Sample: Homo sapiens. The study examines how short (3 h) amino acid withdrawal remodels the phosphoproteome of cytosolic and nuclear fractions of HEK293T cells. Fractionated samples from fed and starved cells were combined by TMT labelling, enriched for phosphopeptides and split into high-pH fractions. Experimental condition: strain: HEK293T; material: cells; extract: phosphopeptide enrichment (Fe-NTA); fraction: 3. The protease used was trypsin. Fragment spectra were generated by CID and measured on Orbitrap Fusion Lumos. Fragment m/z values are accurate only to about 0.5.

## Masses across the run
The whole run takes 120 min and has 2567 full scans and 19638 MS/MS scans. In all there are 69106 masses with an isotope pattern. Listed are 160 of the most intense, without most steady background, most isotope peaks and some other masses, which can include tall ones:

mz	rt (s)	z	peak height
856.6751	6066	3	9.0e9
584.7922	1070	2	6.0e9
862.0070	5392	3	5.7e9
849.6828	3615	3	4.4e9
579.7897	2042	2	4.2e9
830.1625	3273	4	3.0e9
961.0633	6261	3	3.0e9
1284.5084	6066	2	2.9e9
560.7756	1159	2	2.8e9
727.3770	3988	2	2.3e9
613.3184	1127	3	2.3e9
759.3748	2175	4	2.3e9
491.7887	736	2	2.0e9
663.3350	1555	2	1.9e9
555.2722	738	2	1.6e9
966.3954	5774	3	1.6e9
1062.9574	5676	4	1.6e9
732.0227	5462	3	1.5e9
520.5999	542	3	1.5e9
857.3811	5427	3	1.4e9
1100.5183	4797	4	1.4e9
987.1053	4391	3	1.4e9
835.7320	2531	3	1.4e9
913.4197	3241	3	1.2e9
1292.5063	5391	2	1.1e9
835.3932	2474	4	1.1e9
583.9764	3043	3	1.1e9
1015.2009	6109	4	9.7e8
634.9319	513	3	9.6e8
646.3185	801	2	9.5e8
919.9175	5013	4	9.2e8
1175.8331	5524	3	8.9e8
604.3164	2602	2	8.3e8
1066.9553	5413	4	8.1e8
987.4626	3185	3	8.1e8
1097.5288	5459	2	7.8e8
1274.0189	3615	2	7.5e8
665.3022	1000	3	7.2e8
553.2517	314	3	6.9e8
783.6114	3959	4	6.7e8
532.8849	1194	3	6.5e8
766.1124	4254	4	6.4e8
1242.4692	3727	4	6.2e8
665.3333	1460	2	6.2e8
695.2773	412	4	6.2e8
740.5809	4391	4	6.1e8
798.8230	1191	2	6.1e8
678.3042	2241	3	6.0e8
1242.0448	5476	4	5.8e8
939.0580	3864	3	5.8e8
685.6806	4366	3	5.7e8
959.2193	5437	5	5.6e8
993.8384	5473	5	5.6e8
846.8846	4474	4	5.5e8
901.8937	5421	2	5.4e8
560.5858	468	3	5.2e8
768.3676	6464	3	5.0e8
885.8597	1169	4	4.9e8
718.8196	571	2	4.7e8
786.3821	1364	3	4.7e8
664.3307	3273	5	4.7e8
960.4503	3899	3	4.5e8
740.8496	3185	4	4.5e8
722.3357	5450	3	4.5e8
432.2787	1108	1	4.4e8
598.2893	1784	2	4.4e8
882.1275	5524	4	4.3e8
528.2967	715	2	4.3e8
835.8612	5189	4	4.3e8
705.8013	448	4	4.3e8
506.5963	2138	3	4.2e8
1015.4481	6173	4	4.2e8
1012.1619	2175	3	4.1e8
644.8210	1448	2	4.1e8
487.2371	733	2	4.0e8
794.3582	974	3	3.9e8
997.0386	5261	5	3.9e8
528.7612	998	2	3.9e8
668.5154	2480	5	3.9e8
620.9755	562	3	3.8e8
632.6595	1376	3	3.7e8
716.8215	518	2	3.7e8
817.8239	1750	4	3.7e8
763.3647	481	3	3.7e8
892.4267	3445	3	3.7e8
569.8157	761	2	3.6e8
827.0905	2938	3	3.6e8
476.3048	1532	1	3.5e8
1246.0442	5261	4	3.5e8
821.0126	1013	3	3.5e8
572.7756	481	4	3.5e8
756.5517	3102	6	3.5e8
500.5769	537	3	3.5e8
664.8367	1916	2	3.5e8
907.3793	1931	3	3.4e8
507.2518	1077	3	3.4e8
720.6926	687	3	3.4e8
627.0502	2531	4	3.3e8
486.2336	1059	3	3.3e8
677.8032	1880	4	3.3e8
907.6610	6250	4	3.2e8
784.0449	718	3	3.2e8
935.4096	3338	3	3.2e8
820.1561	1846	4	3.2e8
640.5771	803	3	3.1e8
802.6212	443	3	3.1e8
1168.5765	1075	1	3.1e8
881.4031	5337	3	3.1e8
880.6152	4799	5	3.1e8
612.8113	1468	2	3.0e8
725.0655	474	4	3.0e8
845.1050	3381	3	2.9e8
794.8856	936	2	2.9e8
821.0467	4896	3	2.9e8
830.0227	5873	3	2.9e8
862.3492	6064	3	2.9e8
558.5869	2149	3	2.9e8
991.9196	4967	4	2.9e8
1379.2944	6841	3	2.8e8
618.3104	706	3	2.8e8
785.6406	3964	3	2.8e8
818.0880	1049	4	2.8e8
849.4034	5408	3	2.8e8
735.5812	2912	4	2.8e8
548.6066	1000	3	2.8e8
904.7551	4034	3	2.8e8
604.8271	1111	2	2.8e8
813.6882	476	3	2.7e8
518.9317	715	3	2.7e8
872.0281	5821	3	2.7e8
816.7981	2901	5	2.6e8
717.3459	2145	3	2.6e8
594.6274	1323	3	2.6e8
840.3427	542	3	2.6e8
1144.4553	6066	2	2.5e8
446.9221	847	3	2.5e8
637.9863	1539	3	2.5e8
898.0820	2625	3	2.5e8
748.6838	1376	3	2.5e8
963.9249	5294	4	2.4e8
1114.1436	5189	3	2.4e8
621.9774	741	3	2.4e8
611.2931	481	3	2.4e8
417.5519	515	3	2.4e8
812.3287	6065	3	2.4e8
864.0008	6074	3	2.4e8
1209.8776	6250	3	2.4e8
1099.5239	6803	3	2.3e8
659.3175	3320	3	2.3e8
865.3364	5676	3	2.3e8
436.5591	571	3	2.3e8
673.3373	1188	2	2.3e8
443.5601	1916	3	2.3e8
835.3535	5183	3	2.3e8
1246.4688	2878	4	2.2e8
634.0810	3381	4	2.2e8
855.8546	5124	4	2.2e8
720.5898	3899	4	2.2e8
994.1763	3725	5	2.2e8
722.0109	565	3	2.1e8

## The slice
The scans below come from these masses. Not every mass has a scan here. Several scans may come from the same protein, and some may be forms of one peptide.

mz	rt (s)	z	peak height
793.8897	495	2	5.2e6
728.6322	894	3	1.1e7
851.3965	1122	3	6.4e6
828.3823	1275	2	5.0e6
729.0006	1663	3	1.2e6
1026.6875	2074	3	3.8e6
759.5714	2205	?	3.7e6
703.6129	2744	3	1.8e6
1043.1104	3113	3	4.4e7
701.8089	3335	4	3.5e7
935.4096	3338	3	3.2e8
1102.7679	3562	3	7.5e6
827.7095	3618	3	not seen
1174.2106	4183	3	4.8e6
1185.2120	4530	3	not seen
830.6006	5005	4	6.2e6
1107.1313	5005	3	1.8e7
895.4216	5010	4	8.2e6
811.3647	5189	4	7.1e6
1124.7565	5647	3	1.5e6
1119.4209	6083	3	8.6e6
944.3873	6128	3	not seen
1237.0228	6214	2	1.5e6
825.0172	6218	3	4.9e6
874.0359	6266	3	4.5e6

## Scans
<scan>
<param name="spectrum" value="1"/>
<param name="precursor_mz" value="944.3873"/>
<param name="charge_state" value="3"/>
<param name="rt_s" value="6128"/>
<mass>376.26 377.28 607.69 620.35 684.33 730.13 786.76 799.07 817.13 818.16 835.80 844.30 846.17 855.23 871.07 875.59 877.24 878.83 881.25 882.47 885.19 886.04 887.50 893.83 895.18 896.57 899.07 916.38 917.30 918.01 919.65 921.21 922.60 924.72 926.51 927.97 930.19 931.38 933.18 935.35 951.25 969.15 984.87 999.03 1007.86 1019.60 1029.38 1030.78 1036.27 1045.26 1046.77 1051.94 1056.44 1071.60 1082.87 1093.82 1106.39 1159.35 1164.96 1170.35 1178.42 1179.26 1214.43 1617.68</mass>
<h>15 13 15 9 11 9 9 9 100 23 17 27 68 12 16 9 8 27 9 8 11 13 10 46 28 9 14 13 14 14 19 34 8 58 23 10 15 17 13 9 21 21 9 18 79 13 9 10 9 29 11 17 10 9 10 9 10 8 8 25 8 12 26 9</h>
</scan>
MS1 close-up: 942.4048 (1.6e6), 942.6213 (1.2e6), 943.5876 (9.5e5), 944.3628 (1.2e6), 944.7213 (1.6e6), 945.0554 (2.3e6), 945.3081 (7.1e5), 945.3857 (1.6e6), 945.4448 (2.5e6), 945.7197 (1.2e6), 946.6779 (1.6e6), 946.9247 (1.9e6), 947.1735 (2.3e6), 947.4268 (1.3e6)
Peak identities: y8 = 817.13; y9 = 930.19; y10 = 1045.26; y16 = 1617.68; b5 = 855.23; b6 = 969.15; b8 = 1214.43; b12^2 = 786.76; b13^2 = 844.30; b14^2 = 893.83; b16^2 = 1007.86; b17^2 = 1056.44; b19^2 = 1170.35; y8-18 = 799.07; b15^2 or b6-18 = 951.25; y8 iso1 = 818.16
Proposed sequence: (tmt)-FSEMMNNMGGDEDVDLPEVDGADD
Confidence: probable, 90%
Protein: Prostaglandin E synthase 3 (PTGES3, Q15185)

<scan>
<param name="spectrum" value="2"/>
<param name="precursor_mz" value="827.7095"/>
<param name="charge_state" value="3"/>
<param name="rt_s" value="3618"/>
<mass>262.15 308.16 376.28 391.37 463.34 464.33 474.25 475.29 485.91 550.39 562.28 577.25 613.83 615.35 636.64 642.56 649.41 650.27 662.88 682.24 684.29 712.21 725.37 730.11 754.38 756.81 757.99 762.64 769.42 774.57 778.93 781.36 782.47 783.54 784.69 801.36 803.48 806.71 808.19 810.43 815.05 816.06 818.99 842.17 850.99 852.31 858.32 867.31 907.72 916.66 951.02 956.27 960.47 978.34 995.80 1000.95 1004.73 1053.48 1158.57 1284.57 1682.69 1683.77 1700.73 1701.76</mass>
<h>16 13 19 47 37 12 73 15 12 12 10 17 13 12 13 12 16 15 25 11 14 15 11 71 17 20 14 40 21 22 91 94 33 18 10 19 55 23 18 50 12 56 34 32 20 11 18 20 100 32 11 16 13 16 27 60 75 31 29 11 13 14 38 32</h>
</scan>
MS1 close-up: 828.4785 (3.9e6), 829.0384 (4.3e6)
Peak identities: y2 = 262.15; y4 = 474.25; y7 = 781.36; y7^2 = 391.37; y8 = 852.31; y10 = 1053.48; b6 = 956.27; b10 = 1284.57; b15 = 1700.73; b15^2 = 850.99; b18^2 = 1004.73; b3-98 = 577.25; b6-98 = 858.32; b15-18 = 1682.69; b15-18^2 = 842.17; y6 or y14^2 = 684.29; y16-18^2 or b4-18 = 754.38; y4 iso1 = 475.29; y7 iso1 = 782.47; b15-18 iso1 = 1683.77; b15 iso1 = 1701.76
Proposed sequence: (tmt)-S(ph)PT(ph)PPSSAGLGSNSAPPIPDSR
Confidence: likely, 65%
Runners-up: (tmt)-SPT(ph)PPSS(ph)AGLGSNSAPPIPDSR (unlikely, 5%); (tmt)-S(ph)PTPPSS(ph)AGLGSNSAPPIPDSR (unlikely, 5%); another sequence or form (unlikely, 25%)
The site of the modification is ambiguous.
Protein: Calcium homeostasis endoplasmic reticulum protein (CHERP, Q8IWX8), if the peptide is right

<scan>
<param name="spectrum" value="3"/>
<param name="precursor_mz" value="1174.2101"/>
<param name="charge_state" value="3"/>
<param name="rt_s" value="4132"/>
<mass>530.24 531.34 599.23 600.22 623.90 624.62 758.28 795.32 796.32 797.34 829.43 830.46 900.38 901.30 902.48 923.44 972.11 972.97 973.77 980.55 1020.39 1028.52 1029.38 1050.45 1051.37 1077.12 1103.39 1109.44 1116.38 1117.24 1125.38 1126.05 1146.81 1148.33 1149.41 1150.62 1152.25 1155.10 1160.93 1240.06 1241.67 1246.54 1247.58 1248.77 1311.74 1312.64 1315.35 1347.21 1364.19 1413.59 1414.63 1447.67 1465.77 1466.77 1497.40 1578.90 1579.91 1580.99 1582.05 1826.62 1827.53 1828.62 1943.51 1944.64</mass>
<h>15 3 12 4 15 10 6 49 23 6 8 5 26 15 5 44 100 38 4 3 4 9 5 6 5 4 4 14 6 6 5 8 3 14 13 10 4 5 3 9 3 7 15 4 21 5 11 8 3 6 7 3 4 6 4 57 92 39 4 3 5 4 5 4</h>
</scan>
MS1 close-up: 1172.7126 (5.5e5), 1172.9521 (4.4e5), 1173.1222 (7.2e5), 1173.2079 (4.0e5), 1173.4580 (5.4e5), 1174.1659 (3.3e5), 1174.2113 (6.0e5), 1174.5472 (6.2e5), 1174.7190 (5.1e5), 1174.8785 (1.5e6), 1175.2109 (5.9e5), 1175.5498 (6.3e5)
Peak identities: y4 = 530.24; y7 = 795.32; y8 = 923.44; y11 = 1246.54; y11^2 = 623.90; y12 = 1413.59; y17^2 = 972.11; y18^2 = 1028.52; b6 = 758.28; b7 = 829.43; b8 = 900.38; b14 = 1465.77; b15 = 1578.90; y13-18 = 1466.77; y4 iso1 = 531.34; y7 iso1 = 796.32; b7 iso1 = 830.46; b8 iso1 = 901.30
Proposed sequence: (tmt)-VAESAAAAPQGGPELPPS(ph)PAS(ph)PPEQPPAPEER
Confidence: probable, 90%
Protein: PWWP domain-containing protein 2A (PWWP2A, Q96N64)

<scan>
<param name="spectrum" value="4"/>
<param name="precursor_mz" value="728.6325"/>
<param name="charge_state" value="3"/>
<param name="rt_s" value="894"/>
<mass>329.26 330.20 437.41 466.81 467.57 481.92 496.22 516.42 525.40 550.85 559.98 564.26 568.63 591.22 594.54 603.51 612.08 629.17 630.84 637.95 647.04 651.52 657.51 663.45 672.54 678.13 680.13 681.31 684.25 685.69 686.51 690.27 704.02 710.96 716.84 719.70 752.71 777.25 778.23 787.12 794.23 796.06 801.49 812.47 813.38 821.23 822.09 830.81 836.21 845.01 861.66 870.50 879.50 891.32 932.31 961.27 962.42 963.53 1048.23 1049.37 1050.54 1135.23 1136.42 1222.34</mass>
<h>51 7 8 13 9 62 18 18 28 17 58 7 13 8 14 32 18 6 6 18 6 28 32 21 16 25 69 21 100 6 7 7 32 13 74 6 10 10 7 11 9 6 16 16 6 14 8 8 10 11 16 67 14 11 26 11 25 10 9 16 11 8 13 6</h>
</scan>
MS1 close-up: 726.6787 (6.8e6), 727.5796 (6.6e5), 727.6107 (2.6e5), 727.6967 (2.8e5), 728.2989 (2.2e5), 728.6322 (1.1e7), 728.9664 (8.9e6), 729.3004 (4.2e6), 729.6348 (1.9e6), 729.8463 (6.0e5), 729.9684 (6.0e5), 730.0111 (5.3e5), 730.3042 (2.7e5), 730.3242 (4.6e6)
Peak identities: y3 = 329.26; y4 = 496.22; y6 = 680.13; y7 = 794.23; y8 = 961.27; y9 = 1048.23; y10 = 1135.23; y11 = 1222.34; b3 = 591.22; b4 = 690.27; b6 = 891.32; b7 = 962.42; b7^2 = 481.92; b8 = 1049.37; b9 = 1136.42; b13^2 = 801.49; b14^2 = 845.01; b9-18^2 = 559.98; b10-18^2 = 603.51; b14-98^2 = 796.06; b15-98^2 = 879.50; b9^2 or y10^2 = 568.63; y11^2 or b10^2 = 612.08; y13^2 or b12-98^2 = 704.02; b12^2 or b13-98^2 = 752.71; b5 or y7-17 = 777.25; y6 iso1 = 681.31; b7 iso1 = 963.53; b8 iso1 = 1050.54
Proposed sequence: (tmt)-METVSNASSSS(ph)NPSS(ph)PGR
Confidence: possible, 45%
Runners-up: (tmt)-METVSNASSS(ph)SNPSS(ph)PGR (unlikely, 30%); (tmt)-METVSNASS(ph)SSNPSS(ph)PGR (unlikely, 15%)
The site of the modification is ambiguous.
Protein: Sister chromatid cohesion protein PDS5 homolog B (PDS5B, Q9NTI5)

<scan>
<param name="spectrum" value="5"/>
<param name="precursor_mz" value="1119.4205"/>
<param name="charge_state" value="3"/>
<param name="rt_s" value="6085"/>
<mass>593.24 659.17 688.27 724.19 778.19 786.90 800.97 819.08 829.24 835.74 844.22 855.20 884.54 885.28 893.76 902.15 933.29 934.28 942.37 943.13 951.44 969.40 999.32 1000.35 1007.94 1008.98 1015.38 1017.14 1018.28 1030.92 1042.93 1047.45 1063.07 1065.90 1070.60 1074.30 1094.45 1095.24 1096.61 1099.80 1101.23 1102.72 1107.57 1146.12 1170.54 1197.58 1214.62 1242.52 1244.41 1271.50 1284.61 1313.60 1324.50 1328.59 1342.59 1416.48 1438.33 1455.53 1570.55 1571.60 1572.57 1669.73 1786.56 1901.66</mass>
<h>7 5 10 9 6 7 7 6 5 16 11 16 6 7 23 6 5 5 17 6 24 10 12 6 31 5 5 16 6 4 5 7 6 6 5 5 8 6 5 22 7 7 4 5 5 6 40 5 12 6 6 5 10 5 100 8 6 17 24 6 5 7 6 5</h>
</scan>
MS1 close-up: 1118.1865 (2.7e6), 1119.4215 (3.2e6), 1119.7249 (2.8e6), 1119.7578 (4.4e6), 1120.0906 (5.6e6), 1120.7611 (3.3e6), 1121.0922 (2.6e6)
Relative to scan 1, this peptide measures about 525.10 Da heavier. Recurring here: that scan's b5, b6, b8, b13^2, b14^2, b16^2 and b19^2. Moved by the same mass: scan 1's y8 to 1342.59 (y12 here), y9 to 1455.53 (y13 here), y10 to 1570.55 (y14 here).
Peak identities: y5 = 659.17; y8 = 902.15; y9 = 1017.14; y12 = 1342.59; y13 = 1455.53; y14 = 1570.55; b3 = 593.24; b4 = 724.19; b5 = 855.20; b6 = 969.40; b8 = 1214.62; b9 = 1271.50; b10 = 1328.59; b13^2 = 844.22; b14 = 1786.56; b14^2 = 893.76; b15 = 1901.66; b16^2 = 1007.94; b19^2 = 1170.54; y12-98 = 1244.41; y12-18 = 1324.50; b15-18^2 = 942.37; b17-18^2 = 1047.45; b15^2 or b6-18 = 951.44
Proposed sequence: (tmt)-FSEMMNNMGGDEDVDLPEVDGADDDS(ph)QD
Confidence: confident, 99%
Protein: Prostaglandin E synthase 3 (PTGES3, Q15185)

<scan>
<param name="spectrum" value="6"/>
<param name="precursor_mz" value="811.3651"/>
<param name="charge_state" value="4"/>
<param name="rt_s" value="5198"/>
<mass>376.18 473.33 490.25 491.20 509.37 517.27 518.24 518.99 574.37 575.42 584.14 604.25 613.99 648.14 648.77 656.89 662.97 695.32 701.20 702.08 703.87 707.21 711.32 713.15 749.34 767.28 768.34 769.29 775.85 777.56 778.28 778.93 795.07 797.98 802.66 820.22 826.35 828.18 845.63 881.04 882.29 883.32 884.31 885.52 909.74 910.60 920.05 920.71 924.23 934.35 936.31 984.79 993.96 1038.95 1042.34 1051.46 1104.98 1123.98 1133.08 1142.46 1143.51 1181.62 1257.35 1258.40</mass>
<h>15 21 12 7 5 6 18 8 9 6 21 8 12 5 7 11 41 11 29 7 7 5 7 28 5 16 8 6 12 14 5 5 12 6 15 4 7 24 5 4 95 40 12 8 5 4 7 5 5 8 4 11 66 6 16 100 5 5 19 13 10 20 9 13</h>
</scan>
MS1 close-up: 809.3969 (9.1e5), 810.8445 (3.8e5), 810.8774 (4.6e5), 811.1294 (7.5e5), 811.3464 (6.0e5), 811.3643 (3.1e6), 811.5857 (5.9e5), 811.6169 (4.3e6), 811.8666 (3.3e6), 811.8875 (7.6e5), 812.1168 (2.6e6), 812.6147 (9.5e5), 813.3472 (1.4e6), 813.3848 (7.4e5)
Peak identities: y1 = 376.18; y10^3 = 518.24; y2-18 = 473.33; y4-17 = 778.28; y14-98^2 = 993.96
Proposed sequence: (tmt)-K(tmt)TLQDNQLC(cam)MEEAM(ox)NS(ph)S(ph)HDK(tmt)
Confidence: likely, 65%
Runners-up: (tmt)-K(tmt)T(ph)LQDNQLC(cam)M(ox)EEAMNSS(ph)HDK(tmt) (unlikely, 10%); (tmt)-K(tmt)T(ph)LQDNQLC(cam)MEEAM(ox)NSS(ph)HDK(tmt) (unlikely, 10%); another sequence or form (unlikely, 15%)
The site of the modification is ambiguous.
Protein: Polyamine-modulated factor 1-binding protein 1 (PMFBP1, Q8TBY8)

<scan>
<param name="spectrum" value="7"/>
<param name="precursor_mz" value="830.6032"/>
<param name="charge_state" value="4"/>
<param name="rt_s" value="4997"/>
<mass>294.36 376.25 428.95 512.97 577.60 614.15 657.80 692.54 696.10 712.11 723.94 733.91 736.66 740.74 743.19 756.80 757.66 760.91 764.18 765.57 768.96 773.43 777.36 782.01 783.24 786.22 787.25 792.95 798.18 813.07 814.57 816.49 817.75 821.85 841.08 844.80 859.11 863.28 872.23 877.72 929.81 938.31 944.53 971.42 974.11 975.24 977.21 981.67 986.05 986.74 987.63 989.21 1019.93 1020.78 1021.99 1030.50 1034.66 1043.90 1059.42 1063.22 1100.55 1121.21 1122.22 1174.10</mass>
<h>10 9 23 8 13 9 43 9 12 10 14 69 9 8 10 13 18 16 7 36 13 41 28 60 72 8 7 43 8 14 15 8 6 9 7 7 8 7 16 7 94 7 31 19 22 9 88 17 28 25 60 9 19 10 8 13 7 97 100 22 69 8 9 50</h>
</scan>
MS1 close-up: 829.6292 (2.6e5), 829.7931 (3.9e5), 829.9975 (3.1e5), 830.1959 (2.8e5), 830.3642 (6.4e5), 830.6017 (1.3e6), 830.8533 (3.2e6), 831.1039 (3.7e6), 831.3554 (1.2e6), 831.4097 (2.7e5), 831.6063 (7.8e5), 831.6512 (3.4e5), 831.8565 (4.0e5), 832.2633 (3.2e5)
Peak identities: y8 = 974.11; y9 = 1121.21; b1^2 = 294.36; b4^2 = 428.95; b6^2 = 512.97; b7^2 = 577.60; b9^2 = 692.54; b11^2 = 814.57; b12^2 = 872.23; b13^2 = 929.81; b14^2 = 986.05; b15^2 = 1043.90; b14-18^2 = 977.21; b15-18^2 = 1034.66; y8 iso1 = 975.24
Proposed sequence: (tmt)-K(tmt)PATPAEDDEDDDIDLFGS(ph)DNEEED
Confidence: confident, 99%
Protein: Elongation factor 1-delta (EEF1D, P29692)

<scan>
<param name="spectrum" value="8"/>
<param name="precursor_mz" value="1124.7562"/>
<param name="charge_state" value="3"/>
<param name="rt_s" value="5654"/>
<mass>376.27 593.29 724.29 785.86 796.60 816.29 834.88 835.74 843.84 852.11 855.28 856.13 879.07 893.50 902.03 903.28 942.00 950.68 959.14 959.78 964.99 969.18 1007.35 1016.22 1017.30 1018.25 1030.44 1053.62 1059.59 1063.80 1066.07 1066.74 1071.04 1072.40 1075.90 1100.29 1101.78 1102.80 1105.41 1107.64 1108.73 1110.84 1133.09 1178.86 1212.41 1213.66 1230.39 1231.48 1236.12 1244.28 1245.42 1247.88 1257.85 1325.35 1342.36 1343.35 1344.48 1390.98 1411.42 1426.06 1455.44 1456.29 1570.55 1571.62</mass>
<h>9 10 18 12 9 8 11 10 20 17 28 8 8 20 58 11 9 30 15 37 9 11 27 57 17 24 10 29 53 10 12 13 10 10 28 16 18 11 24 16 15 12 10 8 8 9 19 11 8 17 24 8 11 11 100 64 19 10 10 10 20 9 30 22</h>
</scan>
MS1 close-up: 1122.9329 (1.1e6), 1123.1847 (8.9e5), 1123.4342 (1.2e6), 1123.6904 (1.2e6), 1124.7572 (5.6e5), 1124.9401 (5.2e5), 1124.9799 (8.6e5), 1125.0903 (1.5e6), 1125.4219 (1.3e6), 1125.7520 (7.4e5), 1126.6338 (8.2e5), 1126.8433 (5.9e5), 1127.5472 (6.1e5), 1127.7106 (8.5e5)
Relative to scan 5, this peptide measures about 16.01 Da heavier. Shared peaks include scan 5's b3, b4, b5, b6, y12 and y13. Moved by the same mass, divided by the ion's charge: that scan's b8 to 1230.39, b16^2 to 1016.22, b19^2 to 1178.86.
Peak identities: y11 = 1245.42; y12 = 1342.36; y13 = 1455.44; b3 = 593.29; b4 = 724.29; b5 = 855.28; b6 = 969.18; b8 = 1230.39; b15^2 = 959.78; b16^2 = 1016.22; b19^2 = 1178.86; b20^2 = 1236.12; y10-98 = 1018.25; y12-98 = 1244.28; y12-17 = 1325.35; b8-18 = 1212.41; y8 or b14^2 = 902.03; y14 or b12-18 = 1570.55; b5 iso1 = 856.13; b8 iso1 = 1231.48; y12 iso1 = 1343.35; y13 iso1 = 1456.29
Proposed sequence: (tmt)-FSEMMNNM(ox)GGDEDVDLPEVDGADDDS(ph)QD
Confidence: likely, 80%
Runners-up: (tmt)-FSEMM(ox)NNMGGDEDVDLPEVDGADDDS(ph)QD (unlikely, 5%)
The site of the modification is ambiguous.
Protein: Prostaglandin E synthase 3 (PTGES3, Q15185)

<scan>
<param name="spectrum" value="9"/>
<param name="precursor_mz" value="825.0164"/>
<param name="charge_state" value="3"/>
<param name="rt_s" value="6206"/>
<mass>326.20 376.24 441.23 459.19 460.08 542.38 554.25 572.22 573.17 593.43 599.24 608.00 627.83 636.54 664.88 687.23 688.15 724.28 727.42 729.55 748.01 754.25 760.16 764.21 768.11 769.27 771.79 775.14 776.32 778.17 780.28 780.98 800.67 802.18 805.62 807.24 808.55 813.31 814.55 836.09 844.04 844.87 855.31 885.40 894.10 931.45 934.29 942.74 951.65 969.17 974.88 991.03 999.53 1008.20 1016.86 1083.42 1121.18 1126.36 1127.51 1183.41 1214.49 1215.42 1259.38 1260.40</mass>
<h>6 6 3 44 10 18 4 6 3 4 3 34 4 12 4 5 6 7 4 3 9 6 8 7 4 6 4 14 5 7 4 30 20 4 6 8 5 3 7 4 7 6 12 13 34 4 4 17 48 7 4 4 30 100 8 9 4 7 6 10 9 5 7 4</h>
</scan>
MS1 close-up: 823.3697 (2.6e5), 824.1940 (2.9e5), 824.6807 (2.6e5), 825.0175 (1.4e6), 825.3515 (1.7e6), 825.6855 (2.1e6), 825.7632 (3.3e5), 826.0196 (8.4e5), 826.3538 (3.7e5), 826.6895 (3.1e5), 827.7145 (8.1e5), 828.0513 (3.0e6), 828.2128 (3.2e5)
Compared with scan 1, the neutral mass is about 358.11 Da lighter. The peaks in common include scan 1's b5, b8, b14^2 and b16^2. Shifted by that mass, divided by the ion's charge: that scan's b12^2 to 608.00 (b8^2 here), b13^2 to 664.88 (b10^2 here), y8 to 459.19 (y4 here), y9 to 572.22 (y5 here), y10 to 687.23 (y6 here).
Peak identities: y4 = 459.19; y5 = 572.22; y6 = 687.23; y12 = 1259.38; b4 = 724.28; b5 = 855.31; b7 = 1083.42; b7^2 = 542.38; b8 = 1214.49; b8^2 = 608.00; b10^2 = 664.88; b14^2 = 894.10; b15^2 = 951.65; b16^2 = 1008.20; y4-18 = 441.23; y5-18 = 554.25; b15-18^2 or b15-17^2 = 942.74; y4 iso1 = 460.08; b8 iso1 = 1215.42; y12 iso1 = 1260.40
Proposed sequence: (tmt)-FSEMMNNMGGDEDVDLPEVD
Confidence: probable, 90%
Protein: Prostaglandin E synthase 3 (PTGES3, Q15185)

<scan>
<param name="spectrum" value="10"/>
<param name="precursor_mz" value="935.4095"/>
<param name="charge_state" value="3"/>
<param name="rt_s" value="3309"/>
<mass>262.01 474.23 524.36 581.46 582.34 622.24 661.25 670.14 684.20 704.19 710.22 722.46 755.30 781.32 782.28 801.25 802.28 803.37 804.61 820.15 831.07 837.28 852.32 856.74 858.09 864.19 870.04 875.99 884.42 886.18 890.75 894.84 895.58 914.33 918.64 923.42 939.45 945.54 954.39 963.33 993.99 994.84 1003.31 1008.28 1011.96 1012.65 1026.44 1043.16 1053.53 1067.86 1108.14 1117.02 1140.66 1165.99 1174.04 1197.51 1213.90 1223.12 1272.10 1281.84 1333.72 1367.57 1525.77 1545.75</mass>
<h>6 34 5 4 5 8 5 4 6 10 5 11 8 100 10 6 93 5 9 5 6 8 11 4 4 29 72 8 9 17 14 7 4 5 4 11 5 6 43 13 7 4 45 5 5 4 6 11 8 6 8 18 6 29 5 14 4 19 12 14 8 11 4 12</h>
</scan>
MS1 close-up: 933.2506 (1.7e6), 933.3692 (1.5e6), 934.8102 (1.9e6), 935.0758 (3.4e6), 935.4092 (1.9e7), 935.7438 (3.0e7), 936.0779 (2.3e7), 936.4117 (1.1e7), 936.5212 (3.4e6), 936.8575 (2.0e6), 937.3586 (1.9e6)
Peak identities: y2 = 262.01; y4 = 474.23; y7 = 781.32; y8 = 852.32; y9 = 939.45; y10 = 1053.53; y12 = 1197.51; y14 = 1367.57; y16 = 1525.77; y18^2 = 895.58; y21^2 = 1043.16; b12^2 = 804.61; b22^2 = 1272.10; y19-98^2 = 894.84; y20-98^2 = 945.54; y21-98^2 = 993.99; b3-98 = 622.24; b10-98^2 = 670.14; b12-98^2 = 755.30; b15-98^2 = 884.42; b17-98^2 = 963.33; b17-18^2 = 1003.31; b18-98^2 = 1011.96; b20-98^2 = 1117.02; b22-98^2 = 1223.12; b20^2 or b21-98^2 = 1165.99; y7 iso1 = 782.28
Proposed sequence: (tmt)-S(ph)RS(ph)PTPPS(ph)SAGLGSNSAPPIPDSR
Confidence: possible, 55%
Runners-up: (tmt)-S(ph)RS(ph)PTPPSS(ph)AGLGSNSAPPIPDSR (unlikely, 25%); (tmt)-S(ph)RS(ph)PT(ph)PPSSAGLGSNSAPPIPDSR (unlikely, 10%)
The site of the modification is ambiguous.
Protein: Calcium homeostasis endoplasmic reticulum protein (CHERP, Q8IWX8)

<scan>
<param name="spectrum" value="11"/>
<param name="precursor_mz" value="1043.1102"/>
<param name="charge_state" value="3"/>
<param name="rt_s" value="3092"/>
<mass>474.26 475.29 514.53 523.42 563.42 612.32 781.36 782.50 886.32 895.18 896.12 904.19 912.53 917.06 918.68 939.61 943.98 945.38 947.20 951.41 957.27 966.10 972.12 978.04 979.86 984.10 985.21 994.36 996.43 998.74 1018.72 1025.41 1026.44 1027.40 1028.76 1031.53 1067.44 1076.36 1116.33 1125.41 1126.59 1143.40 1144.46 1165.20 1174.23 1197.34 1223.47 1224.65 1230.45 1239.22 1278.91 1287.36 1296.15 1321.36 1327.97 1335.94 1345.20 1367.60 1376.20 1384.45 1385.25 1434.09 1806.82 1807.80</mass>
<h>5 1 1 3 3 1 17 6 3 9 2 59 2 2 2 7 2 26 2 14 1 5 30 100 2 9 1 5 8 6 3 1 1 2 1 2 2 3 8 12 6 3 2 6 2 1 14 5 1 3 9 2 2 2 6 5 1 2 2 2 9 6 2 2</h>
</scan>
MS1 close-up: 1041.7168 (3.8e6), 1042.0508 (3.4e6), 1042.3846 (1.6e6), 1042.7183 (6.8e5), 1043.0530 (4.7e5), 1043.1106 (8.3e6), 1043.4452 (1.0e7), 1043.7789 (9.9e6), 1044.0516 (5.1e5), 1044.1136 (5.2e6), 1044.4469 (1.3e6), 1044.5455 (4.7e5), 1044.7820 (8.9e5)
Peak identities: y4 = 474.26; y7 = 781.36; y9 = 939.61; y14 = 1367.60; y19 = 1806.82; y19^2 = 904.19; b14^2 = 966.10; b23^2 = 1376.20; y19-18^2 = 895.18; y24-98^2 = 1239.22; b7-98 = 1223.47; b19-98^2 = 1125.41; b24-98^2 = 1384.45; b5-98 or b15-98^2 = 945.38; b22-98^2 or y24-18^2 = 1278.91; y4 iso1 = 475.29; y7 iso1 = 782.50; b7-98 iso1 = 1224.65
Proposed sequence: (tmt)-S(ph)RS(ph)RS(ph)PT(ph)PPSSAGLGSNSAPPIPDSR
Confidence: unlikely, 35%
Runners-up: (tmt)-S(ph)RSRS(ph)PT(ph)PPS(ph)SAGLGSNSAPPIPDSR (unlikely, 5%); (tmt)-SRSRS(ph)PT(ph)PPS(ph)S(ph)AGLGSNSAPPIPDSR (unlikely, 5%); (tmt)-S(ph)RSRS(ph)PT(ph)PPSS(ph)AGLGSNSAPPIPDSR (unlikely, 5%); another sequence or form (possible, 50%)
The site of the modification is ambiguous.
Protein: Calcium homeostasis endoplasmic reticulum protein (CHERP, Q8IWX8), if the peptide is right

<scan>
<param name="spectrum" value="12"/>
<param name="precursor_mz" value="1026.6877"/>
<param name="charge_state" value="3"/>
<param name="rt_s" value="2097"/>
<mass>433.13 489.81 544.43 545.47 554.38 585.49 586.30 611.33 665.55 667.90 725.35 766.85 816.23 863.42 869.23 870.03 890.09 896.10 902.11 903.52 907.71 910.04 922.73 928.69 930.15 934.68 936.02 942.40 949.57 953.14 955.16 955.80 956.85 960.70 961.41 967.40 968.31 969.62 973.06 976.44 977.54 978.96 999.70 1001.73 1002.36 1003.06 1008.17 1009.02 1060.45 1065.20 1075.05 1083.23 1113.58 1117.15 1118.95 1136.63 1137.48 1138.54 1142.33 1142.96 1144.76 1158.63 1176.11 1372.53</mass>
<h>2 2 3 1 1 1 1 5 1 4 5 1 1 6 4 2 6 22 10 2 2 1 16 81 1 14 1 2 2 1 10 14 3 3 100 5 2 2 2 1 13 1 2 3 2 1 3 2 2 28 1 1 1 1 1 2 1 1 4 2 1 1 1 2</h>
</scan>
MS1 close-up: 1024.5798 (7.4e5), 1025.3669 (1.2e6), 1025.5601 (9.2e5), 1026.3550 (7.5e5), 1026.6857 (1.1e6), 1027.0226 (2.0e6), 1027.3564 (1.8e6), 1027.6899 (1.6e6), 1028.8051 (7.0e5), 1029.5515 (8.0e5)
Peak identities: nothing assigned
Proposed sequence: unassigned

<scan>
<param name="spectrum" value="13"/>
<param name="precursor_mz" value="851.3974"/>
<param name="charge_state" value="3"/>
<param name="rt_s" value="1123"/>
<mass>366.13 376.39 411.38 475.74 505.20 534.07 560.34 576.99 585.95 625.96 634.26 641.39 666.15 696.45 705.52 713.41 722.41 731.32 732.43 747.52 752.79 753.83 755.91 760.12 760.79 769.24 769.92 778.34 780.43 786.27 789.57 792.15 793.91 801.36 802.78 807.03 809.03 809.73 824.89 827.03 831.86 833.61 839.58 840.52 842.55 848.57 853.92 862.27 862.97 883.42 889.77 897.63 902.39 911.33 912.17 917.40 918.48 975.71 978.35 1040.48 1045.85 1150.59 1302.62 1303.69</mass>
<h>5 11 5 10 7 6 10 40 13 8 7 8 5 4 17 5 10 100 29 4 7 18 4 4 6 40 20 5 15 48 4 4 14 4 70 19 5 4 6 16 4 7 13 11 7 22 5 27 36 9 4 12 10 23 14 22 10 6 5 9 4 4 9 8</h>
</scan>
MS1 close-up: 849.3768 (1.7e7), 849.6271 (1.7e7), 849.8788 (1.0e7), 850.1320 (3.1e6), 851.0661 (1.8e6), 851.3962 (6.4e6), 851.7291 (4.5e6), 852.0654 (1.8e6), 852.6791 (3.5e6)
Peak identities: y1 = 376.39; y2 = 505.20; y3 = 634.26; y4 = 731.32; y4^2 = 366.13; y5 = 917.40; y8 = 1302.62; y10^2 = 752.79; b9^2 = 625.96; y4-18 = 713.41; b6-98^2 = 411.38; b7-98^2 = 475.74; b9-98^2 = 576.99; b10-98^2 = 641.39; b11-98^2 = 705.52; b12-98^2 = 769.24; b13-98^2 = 862.27; b15-98^2 = 975.71; b6-17 or b13-18^2 = 902.39; b13^2 or b14-98^2 = 911.33; y4 iso1 = 732.43; y5 iso1 = 918.48; y8 iso1 = 1303.69
Proposed sequence: (tmt)-RGHTAS(ph)ESDEQQWPEEK(tmt)
Confidence: likely, 70%
Runners-up: (tmt)-RGHT(ph)ASESDEQQWPEEK(tmt) (unlikely, 25%); (tmt)-RGHTASES(ph)DEQQWPEEK(tmt) (unlikely, 5%)
The site of the modification is ambiguous.
Protein: Sister chromatid cohesion protein PDS5 homolog B (PDS5B, Q9NTI5)

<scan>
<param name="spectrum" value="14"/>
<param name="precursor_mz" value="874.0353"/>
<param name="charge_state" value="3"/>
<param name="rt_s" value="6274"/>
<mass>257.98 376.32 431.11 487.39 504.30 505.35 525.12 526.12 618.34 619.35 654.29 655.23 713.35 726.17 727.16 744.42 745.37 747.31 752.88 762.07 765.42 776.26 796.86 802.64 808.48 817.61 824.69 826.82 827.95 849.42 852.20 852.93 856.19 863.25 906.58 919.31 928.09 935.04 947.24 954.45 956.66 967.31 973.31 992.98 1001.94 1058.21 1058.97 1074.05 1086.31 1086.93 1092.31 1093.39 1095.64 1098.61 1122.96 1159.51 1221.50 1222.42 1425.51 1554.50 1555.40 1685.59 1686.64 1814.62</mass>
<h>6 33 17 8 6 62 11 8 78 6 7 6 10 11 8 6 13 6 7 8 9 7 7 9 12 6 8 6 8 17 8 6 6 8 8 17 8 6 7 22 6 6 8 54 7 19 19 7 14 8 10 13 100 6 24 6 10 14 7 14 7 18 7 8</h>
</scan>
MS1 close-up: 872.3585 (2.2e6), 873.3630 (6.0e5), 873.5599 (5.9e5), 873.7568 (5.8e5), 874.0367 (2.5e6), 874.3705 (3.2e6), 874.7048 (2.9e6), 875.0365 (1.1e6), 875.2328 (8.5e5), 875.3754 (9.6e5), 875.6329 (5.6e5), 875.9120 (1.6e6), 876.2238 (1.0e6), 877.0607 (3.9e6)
Peak identities: y1 = 376.32; y2 = 505.35; y3 = 618.34; y4 = 765.42; y7 = 1098.61; y14^2 = 954.45; y17^2 = 1095.64; y18^2 = 1159.51; b3 = 431.11; b6 = 713.35; b13^2 = 762.07; b16^2 = 928.09; b17^2 = 1001.94; b18^2 = 1058.21; b19^2 = 1122.96; y2-18 = 487.39; b13-18^2 = 752.88; b16-18^2 = 919.31; b17-18^2 = 992.98; b19-98^2 = 1074.05; y3 iso1 = 619.35
Proposed sequence: (ac)-MEQPGQDPT(ph)SDDVMDSFLEK(tmt)
Confidence: possible, 50%
Runners-up: (ac)-MEQPGQDPTS(ph)DDVMDSFLEK(tmt) (possible, 45%)
The site of the modification is ambiguous.
Protein: Tetratricopeptide repeat protein 4 (TTC4, O95801)

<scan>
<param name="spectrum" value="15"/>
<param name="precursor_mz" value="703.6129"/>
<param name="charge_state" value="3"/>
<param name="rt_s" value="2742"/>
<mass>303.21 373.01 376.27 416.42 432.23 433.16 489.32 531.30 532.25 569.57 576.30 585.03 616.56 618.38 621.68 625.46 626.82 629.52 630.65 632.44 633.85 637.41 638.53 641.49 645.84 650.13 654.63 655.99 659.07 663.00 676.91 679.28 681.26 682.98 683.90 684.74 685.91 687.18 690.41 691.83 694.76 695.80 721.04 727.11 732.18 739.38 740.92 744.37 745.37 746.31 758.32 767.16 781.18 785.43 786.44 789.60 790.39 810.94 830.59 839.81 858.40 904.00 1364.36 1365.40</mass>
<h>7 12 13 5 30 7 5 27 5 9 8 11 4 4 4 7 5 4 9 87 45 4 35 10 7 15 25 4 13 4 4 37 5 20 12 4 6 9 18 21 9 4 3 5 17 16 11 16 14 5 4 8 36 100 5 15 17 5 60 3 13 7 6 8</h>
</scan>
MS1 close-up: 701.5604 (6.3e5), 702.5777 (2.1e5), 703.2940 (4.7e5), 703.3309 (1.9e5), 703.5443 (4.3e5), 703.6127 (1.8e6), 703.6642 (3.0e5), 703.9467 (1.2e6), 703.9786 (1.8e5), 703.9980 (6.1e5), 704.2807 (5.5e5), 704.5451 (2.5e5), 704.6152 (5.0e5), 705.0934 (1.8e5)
Peak identities: y2 = 303.21; y3 = 432.23; y4 = 531.30; y5 = 632.44; b7^2 = 618.38; b8 = 1364.36; b8^2 = 682.98; b9^2 = 739.38; b12^2 = 904.00; b3-98 = 625.46; b7-98^2 = 569.57; b8-98^2 = 633.85; b9-98^2 = 690.41; b10-98^2 = 740.92; b10-18^2 = 781.18; b11-18^2 = 830.59; y3 iso1 = 433.16; y4 iso1 = 532.25
Proposed sequence: (tmt)-YYS(ph)DS(ph)DDELTVEQR
Confidence: likely, 80%
Runners-up: (tmt)-YY(ph)SDS(ph)DDELTVEQR (unlikely, 5%); another sequence or form (unlikely, 15%)
The site of the modification is ambiguous.
Protein: Biorientation of chromosomes in cell division protein 1-like 1 (BOD1L1, Q8NFC6)

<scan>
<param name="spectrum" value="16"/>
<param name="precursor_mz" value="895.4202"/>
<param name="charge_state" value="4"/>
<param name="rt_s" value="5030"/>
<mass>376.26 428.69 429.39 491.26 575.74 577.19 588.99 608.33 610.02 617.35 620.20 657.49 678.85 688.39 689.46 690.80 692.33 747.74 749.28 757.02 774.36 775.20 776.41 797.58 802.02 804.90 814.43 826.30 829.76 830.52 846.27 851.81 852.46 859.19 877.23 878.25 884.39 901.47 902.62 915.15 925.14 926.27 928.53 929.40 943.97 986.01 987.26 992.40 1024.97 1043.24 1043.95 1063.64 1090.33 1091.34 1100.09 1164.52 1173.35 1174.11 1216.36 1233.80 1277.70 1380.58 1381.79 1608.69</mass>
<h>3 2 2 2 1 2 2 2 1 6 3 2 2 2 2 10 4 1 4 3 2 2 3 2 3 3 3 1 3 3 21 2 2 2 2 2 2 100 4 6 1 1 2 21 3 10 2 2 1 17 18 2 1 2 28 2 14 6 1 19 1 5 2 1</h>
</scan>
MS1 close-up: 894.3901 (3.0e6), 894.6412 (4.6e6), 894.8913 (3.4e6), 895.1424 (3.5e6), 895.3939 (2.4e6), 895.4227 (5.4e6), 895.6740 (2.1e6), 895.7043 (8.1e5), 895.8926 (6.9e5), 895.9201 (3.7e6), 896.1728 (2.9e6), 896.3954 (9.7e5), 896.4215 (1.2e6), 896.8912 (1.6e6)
Compared with scan 7, this peptide measures about 259.27 Da heavier. Recurring here: that scan's b4^2, b9^2, b11^2, b13^2, b14^2 and b15^2. Moved by the same mass: that scan's y8 to 1233.80 (y9 here), y9 to 1380.58 (y10 here).
Peak identities: y1 = 376.26; y2 = 491.26; y3 = 620.20; y4 = 749.28; y5 = 878.25; y8^2 = 588.99; y9 = 1233.80; y9^2 = 617.35; y10 = 1380.58; y10^2 = 690.80; y12^2 = 804.90; b4^2 = 428.69; b9^2 = 692.33; b10^2 = 757.02; b11^2 = 814.43; b13^2 = 929.40; b14^2 = 986.01; b15^2 = 1043.95; b16^2 = 1100.09; b17^2 = 1173.35; b21^3 = 901.47
Proposed sequence: (tmt)-K(tmt)PATPAEDDEDDDIDLFGS(-h2o)DNEEEDK(tmt)
Confidence: likely, 80%
Runners-up: (tmt)-K(tmt)PATPAEDDEDDDIDLFGSD(-h2o)NEEEDK(tmt) (unlikely, 10%)
The site of the modification is ambiguous.
Protein: Elongation factor 1-delta (EEF1D, P29692)

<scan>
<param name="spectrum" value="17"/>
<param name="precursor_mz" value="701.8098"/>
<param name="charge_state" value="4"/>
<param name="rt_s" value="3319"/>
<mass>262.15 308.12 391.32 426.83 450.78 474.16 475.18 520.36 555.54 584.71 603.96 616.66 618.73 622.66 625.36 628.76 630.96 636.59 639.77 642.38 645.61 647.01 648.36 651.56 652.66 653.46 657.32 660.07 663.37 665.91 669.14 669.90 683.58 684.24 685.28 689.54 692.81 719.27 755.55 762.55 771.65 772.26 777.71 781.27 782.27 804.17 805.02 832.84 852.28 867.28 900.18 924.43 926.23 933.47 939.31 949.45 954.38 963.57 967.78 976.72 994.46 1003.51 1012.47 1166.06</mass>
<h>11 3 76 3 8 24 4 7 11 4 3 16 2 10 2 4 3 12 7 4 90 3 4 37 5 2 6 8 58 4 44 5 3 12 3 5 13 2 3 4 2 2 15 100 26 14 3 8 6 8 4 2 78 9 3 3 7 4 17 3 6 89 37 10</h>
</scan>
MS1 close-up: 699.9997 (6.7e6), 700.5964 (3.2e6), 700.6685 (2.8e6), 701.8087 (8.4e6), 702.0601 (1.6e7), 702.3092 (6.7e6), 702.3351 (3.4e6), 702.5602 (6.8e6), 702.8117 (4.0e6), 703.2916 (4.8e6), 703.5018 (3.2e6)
Peak identities: y2 = 262.15; y4 = 474.16; y7 = 781.27; y7^2 = 391.32; y8 = 852.28; y9 = 939.31; b12^2 = 804.17; b13^2 = 832.84; b15^2 = 933.47; b16^2 = 976.72; b17^2 = 1012.47; b20^2 = 1166.06; b5-98 = 900.18; b5-98^2 = 450.78; b12-98^2 = 755.55; b14-18^2 = 867.28; b16-18^2 = 967.78; b17-98^2 = 963.57; b17-18^2 = 1003.51; y6 or y14^2 = 684.24; y4 iso1 = 475.18; y7 iso1 = 782.27
Proposed sequence: (tmt)-S(ph)RS(ph)PT(ph)PPSSAGLGSNSAPPIPDSR
Confidence: likely, 65%
Runners-up: (tmt)-SRS(ph)PT(ph)PPS(ph)SAGLGSNSAPPIPDSR (unlikely, 5%); (tmt)-SRS(ph)PT(ph)PPSS(ph)AGLGSNSAPPIPDSR (unlikely, 5%); (tmt)-S(ph)RS(ph)PTPPS(ph)SAGLGSNSAPPIPDSR (unlikely, 5%); another sequence or form (unlikely, 20%)
The site of the modification is ambiguous.
Protein: Calcium homeostasis endoplasmic reticulum protein (CHERP, Q8IWX8)

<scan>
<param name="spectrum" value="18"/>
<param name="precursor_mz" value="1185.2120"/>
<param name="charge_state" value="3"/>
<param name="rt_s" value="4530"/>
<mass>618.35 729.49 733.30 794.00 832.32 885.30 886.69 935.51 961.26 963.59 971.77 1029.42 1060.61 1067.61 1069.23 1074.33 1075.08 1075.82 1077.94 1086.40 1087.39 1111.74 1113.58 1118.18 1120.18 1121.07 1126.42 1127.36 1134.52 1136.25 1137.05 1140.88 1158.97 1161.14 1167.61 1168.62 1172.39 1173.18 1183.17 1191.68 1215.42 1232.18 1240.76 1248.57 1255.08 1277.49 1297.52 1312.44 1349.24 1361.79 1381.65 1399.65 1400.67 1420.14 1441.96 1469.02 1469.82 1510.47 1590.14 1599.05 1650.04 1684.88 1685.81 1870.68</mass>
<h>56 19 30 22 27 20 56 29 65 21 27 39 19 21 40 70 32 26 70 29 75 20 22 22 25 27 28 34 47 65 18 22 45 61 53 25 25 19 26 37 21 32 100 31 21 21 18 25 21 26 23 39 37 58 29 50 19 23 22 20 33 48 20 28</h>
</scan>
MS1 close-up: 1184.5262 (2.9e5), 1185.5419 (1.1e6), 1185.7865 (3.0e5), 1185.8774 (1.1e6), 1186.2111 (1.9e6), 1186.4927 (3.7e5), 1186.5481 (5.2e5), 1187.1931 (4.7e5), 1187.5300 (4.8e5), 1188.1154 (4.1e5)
Peak identities: y3 = 618.35; y4 = 733.30; y5 = 832.32; y6 = 961.26; y7 = 1074.33; y10 = 1399.65; y13 = 1684.88; y18^2 = 1121.07; b6 = 1069.23; b16^2 = 1077.94; b17^2 = 1126.42; b18^2 = 1183.17; b19^2 = 1240.76; b20^2 = 1297.52; b21^2 = 1361.79; b23^2 = 1469.02; y10-18 = 1381.65; b7-98 = 1086.40; b8-98 = 1215.42; b10-98^2 = 729.49; b11-98^2 = 794.00; b13-98^2 = 886.69; b15-98^2 = 971.77; b16-98^2 = 1029.42; b19-98^2 = 1191.68; b21-98^2 = 1312.44; b13^2 or y15^2 = 935.51; y10 iso1 = 1400.67; y13 iso1 = 1685.81
Proposed sequence: (tmt)-EREES(ph)EDELEEANGNNPIDIEVDQNK(tmt)
Confidence: confident, 99%
Protein: REST corepressor 1 (RCOR1, Q9UKL0)

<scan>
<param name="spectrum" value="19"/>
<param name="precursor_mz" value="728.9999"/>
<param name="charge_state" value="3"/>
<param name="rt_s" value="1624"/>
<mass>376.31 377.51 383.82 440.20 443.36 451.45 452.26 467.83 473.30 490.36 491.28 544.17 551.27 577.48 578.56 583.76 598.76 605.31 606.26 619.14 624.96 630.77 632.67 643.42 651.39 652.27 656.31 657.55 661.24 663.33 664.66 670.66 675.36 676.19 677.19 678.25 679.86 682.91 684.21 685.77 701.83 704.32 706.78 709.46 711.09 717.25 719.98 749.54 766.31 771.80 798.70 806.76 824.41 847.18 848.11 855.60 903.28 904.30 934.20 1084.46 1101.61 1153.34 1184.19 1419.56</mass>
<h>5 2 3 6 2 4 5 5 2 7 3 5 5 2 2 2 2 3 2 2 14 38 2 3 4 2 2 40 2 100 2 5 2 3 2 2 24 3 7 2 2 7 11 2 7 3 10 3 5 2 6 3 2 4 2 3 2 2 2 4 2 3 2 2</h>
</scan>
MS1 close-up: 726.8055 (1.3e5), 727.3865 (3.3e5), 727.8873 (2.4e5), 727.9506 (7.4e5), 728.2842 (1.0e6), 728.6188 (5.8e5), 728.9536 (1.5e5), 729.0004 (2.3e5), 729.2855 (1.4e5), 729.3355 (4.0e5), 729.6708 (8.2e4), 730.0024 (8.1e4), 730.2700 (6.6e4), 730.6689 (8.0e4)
Peak identities: y4 = 440.20; y7 = 766.31; y9^2 = 467.83; b5 = 643.42; b8 = 1084.46; b11 = 1419.56; y6-18 = 651.39; b7-18 = 903.28; b9-98 = 1153.34; b11-98^2 = 661.24
Proposed sequence: (tmt)-GPASTPT(ph)YS(ph)PAPTQPAPR
Confidence: possible, 40%
Runners-up: (tmt)-GPAST(ph)PTYS(ph)PAPTQPAPR (unlikely, 25%); (tmt)-GPAS(ph)TPTYS(ph)PAPTQPAPR (unlikely, 20%); another sequence or form (unlikely, 15%)
The site of the modification is ambiguous.
Protein: Coiled-coil and C2 domain-containing protein 1A (CC2D1A, Q6P1N0)

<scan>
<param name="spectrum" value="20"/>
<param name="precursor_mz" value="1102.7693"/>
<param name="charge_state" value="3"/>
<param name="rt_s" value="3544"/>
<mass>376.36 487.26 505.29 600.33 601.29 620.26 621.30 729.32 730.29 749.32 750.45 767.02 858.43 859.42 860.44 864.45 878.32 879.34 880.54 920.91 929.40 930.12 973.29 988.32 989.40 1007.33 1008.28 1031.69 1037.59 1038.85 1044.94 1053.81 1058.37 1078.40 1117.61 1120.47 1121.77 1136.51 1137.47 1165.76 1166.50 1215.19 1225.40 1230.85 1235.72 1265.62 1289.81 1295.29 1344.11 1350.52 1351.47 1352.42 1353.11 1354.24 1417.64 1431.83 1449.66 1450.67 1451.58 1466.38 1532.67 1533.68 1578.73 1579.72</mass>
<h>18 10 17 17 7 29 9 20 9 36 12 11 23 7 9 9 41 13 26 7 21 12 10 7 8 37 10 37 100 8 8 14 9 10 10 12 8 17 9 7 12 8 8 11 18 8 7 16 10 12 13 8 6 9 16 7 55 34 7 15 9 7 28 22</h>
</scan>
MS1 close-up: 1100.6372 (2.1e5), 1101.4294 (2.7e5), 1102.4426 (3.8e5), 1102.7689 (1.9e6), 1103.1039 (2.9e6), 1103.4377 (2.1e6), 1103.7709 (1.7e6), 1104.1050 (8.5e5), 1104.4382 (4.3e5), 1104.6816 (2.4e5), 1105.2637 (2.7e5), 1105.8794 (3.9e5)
Peak identities: y1 = 376.36; y2 = 505.29; y3 = 620.26; y4 = 749.32; y5 = 878.32; y6 = 1007.33; y7 = 1136.51; y8 = 1265.62; y12^2 = 929.40; y17^2 = 1225.40; y18^2 = 1289.81; y19^2 = 1354.24; b4 = 600.33; b5 = 729.32; b6 = 858.43; b8 = 1120.47; b10 = 1350.52; b11 = 1449.66; b12 = 1578.73; b18^2 = 1215.19; b20^2 = 1344.11; b22^2 = 1466.38; y5-18 = 860.44; y6-18 = 989.40; y12-98^2 = 880.54; y13-98^2 = 930.12; y15-98^2 = 1044.94; b13-18^2 = 864.45; b18-98^2 = 1165.76; b20-98^2 = 1295.29; b3 or y2-18 = 487.26; b4 iso1 = 601.29; y3 iso1 = 621.30; b5 iso1 = 730.29; y4 iso1 = 750.45; b6 iso1 = 859.42; y5 iso1 = 879.34; y6 iso1 = 1008.28; y7 iso1 = 1137.47; b10 iso1 = 1351.47; b11 iso1 = 1450.67; b12 iso1 = 1579.72
Proposed sequence: (tmt)-VSALEEDM(ox)DDVES(ph)S(ph)EEEEEEDEK(tmt)
Confidence: confident, 99%
Protein: Pre-mRNA-splicing factor 38A (PRPF38A, Q8NAV1)

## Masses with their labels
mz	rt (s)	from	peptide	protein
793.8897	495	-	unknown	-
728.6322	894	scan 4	(tmt)-METVSNASSSS(ph)NPSS(ph)PGR (site uncertain)	PDS5B
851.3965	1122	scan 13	(tmt)-RGHTAS(ph)ESDEQQWPEEK(tmt) (site uncertain)	PDS5B
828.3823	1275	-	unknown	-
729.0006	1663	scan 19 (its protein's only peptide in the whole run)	(tmt)-GPASTPT(ph)YS(ph)PAPTQPAPR (site uncertain)	CC2D1A (rests on one peptide)
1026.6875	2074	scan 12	unknown	-
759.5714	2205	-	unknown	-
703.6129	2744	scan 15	(tmt)-YYS(ph)DS(ph)DDELTVEQR (site uncertain)	BOD1L1
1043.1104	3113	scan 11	(tmt)-S(ph)RS(ph)RS(ph)PT(ph)PPSSAGLGSNSAPPIPDSR (only a guess)	CHERP, if the peptide is right
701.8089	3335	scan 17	(tmt)-S(ph)RS(ph)PT(ph)PPSSAGLGSNSAPPIPDSR (site uncertain)	CHERP
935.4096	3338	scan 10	(tmt)-S(ph)RS(ph)PTPPS(ph)SAGLGSNSAPPIPDSR (site uncertain)	CHERP
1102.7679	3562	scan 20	(tmt)-VSALEEDM(ox)DDVES(ph)S(ph)EEEEEEDEK(tmt)	PRPF38A
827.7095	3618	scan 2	(tmt)-S(ph)PT(ph)PPSSAGLGSNSAPPIPDSR (uncertain)	CHERP, if the peptide is right
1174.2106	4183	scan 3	(tmt)-VAESAAAAPQGGPELPPS(ph)PAS(ph)PPEQPPAPEER	PWWP2A
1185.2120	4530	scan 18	(tmt)-EREES(ph)EDELEEANGNNPIDIEVDQNK(tmt)	RCOR1
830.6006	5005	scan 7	(tmt)-K(tmt)PATPAEDDEDDDIDLFGS(ph)DNEEED	EEF1D
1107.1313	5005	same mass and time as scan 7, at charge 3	(tmt)-K(tmt)PATPAEDDEDDDIDLFGS(ph)DNEEED	EEF1D
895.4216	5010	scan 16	(tmt)-K(tmt)PATPAEDDEDDDIDLFGS(-h2o)DNEEEDK(tmt) (site uncertain)	EEF1D
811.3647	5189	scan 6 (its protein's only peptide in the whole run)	(tmt)-K(tmt)TLQDNQLC(cam)MEEAM(ox)NS(ph)S(ph)HDK(tmt) (site uncertain)	PMFBP1 (rests on one peptide)
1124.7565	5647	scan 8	(tmt)-FSEMMNNM(ox)GGDEDVDLPEVDGADDDS(ph)QD (site uncertain)	PTGES3
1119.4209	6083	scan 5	(tmt)-FSEMMNNMGGDEDVDLPEVDGADDDS(ph)QD	PTGES3
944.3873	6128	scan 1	(tmt)-FSEMMNNMGGDEDVDLPEVDGADD	PTGES3
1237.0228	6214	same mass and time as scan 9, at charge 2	(tmt)-FSEMMNNMGGDEDVDLPEVD	PTGES3
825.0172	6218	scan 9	(tmt)-FSEMMNNMGGDEDVDLPEVD	PTGES3
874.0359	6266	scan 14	(ac)-MEQPGQDPT(ph)SDDVMDSFLEK(tmt) (site uncertain)	TTC4

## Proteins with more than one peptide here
- Scans 1, 5, 8 and 9: 3 peptides of Prostaglandin E synthase 3 (PTGES3, Q15185). These scans cover residues 123-150 of its 160 residues.
- Scans 4 and 13: 2 peptides of Sister chromatid cohesion protein PDS5 homolog B (PDS5B, Q9NTI5). These scans cover residues 1152-1169 and 1252-1268 of its 1447 residues.
- Scans 7 and 16: 2 peptides of Elongation factor 1-delta (EEF1D, P29692). These scans cover residues 144-169 of its 281 residues.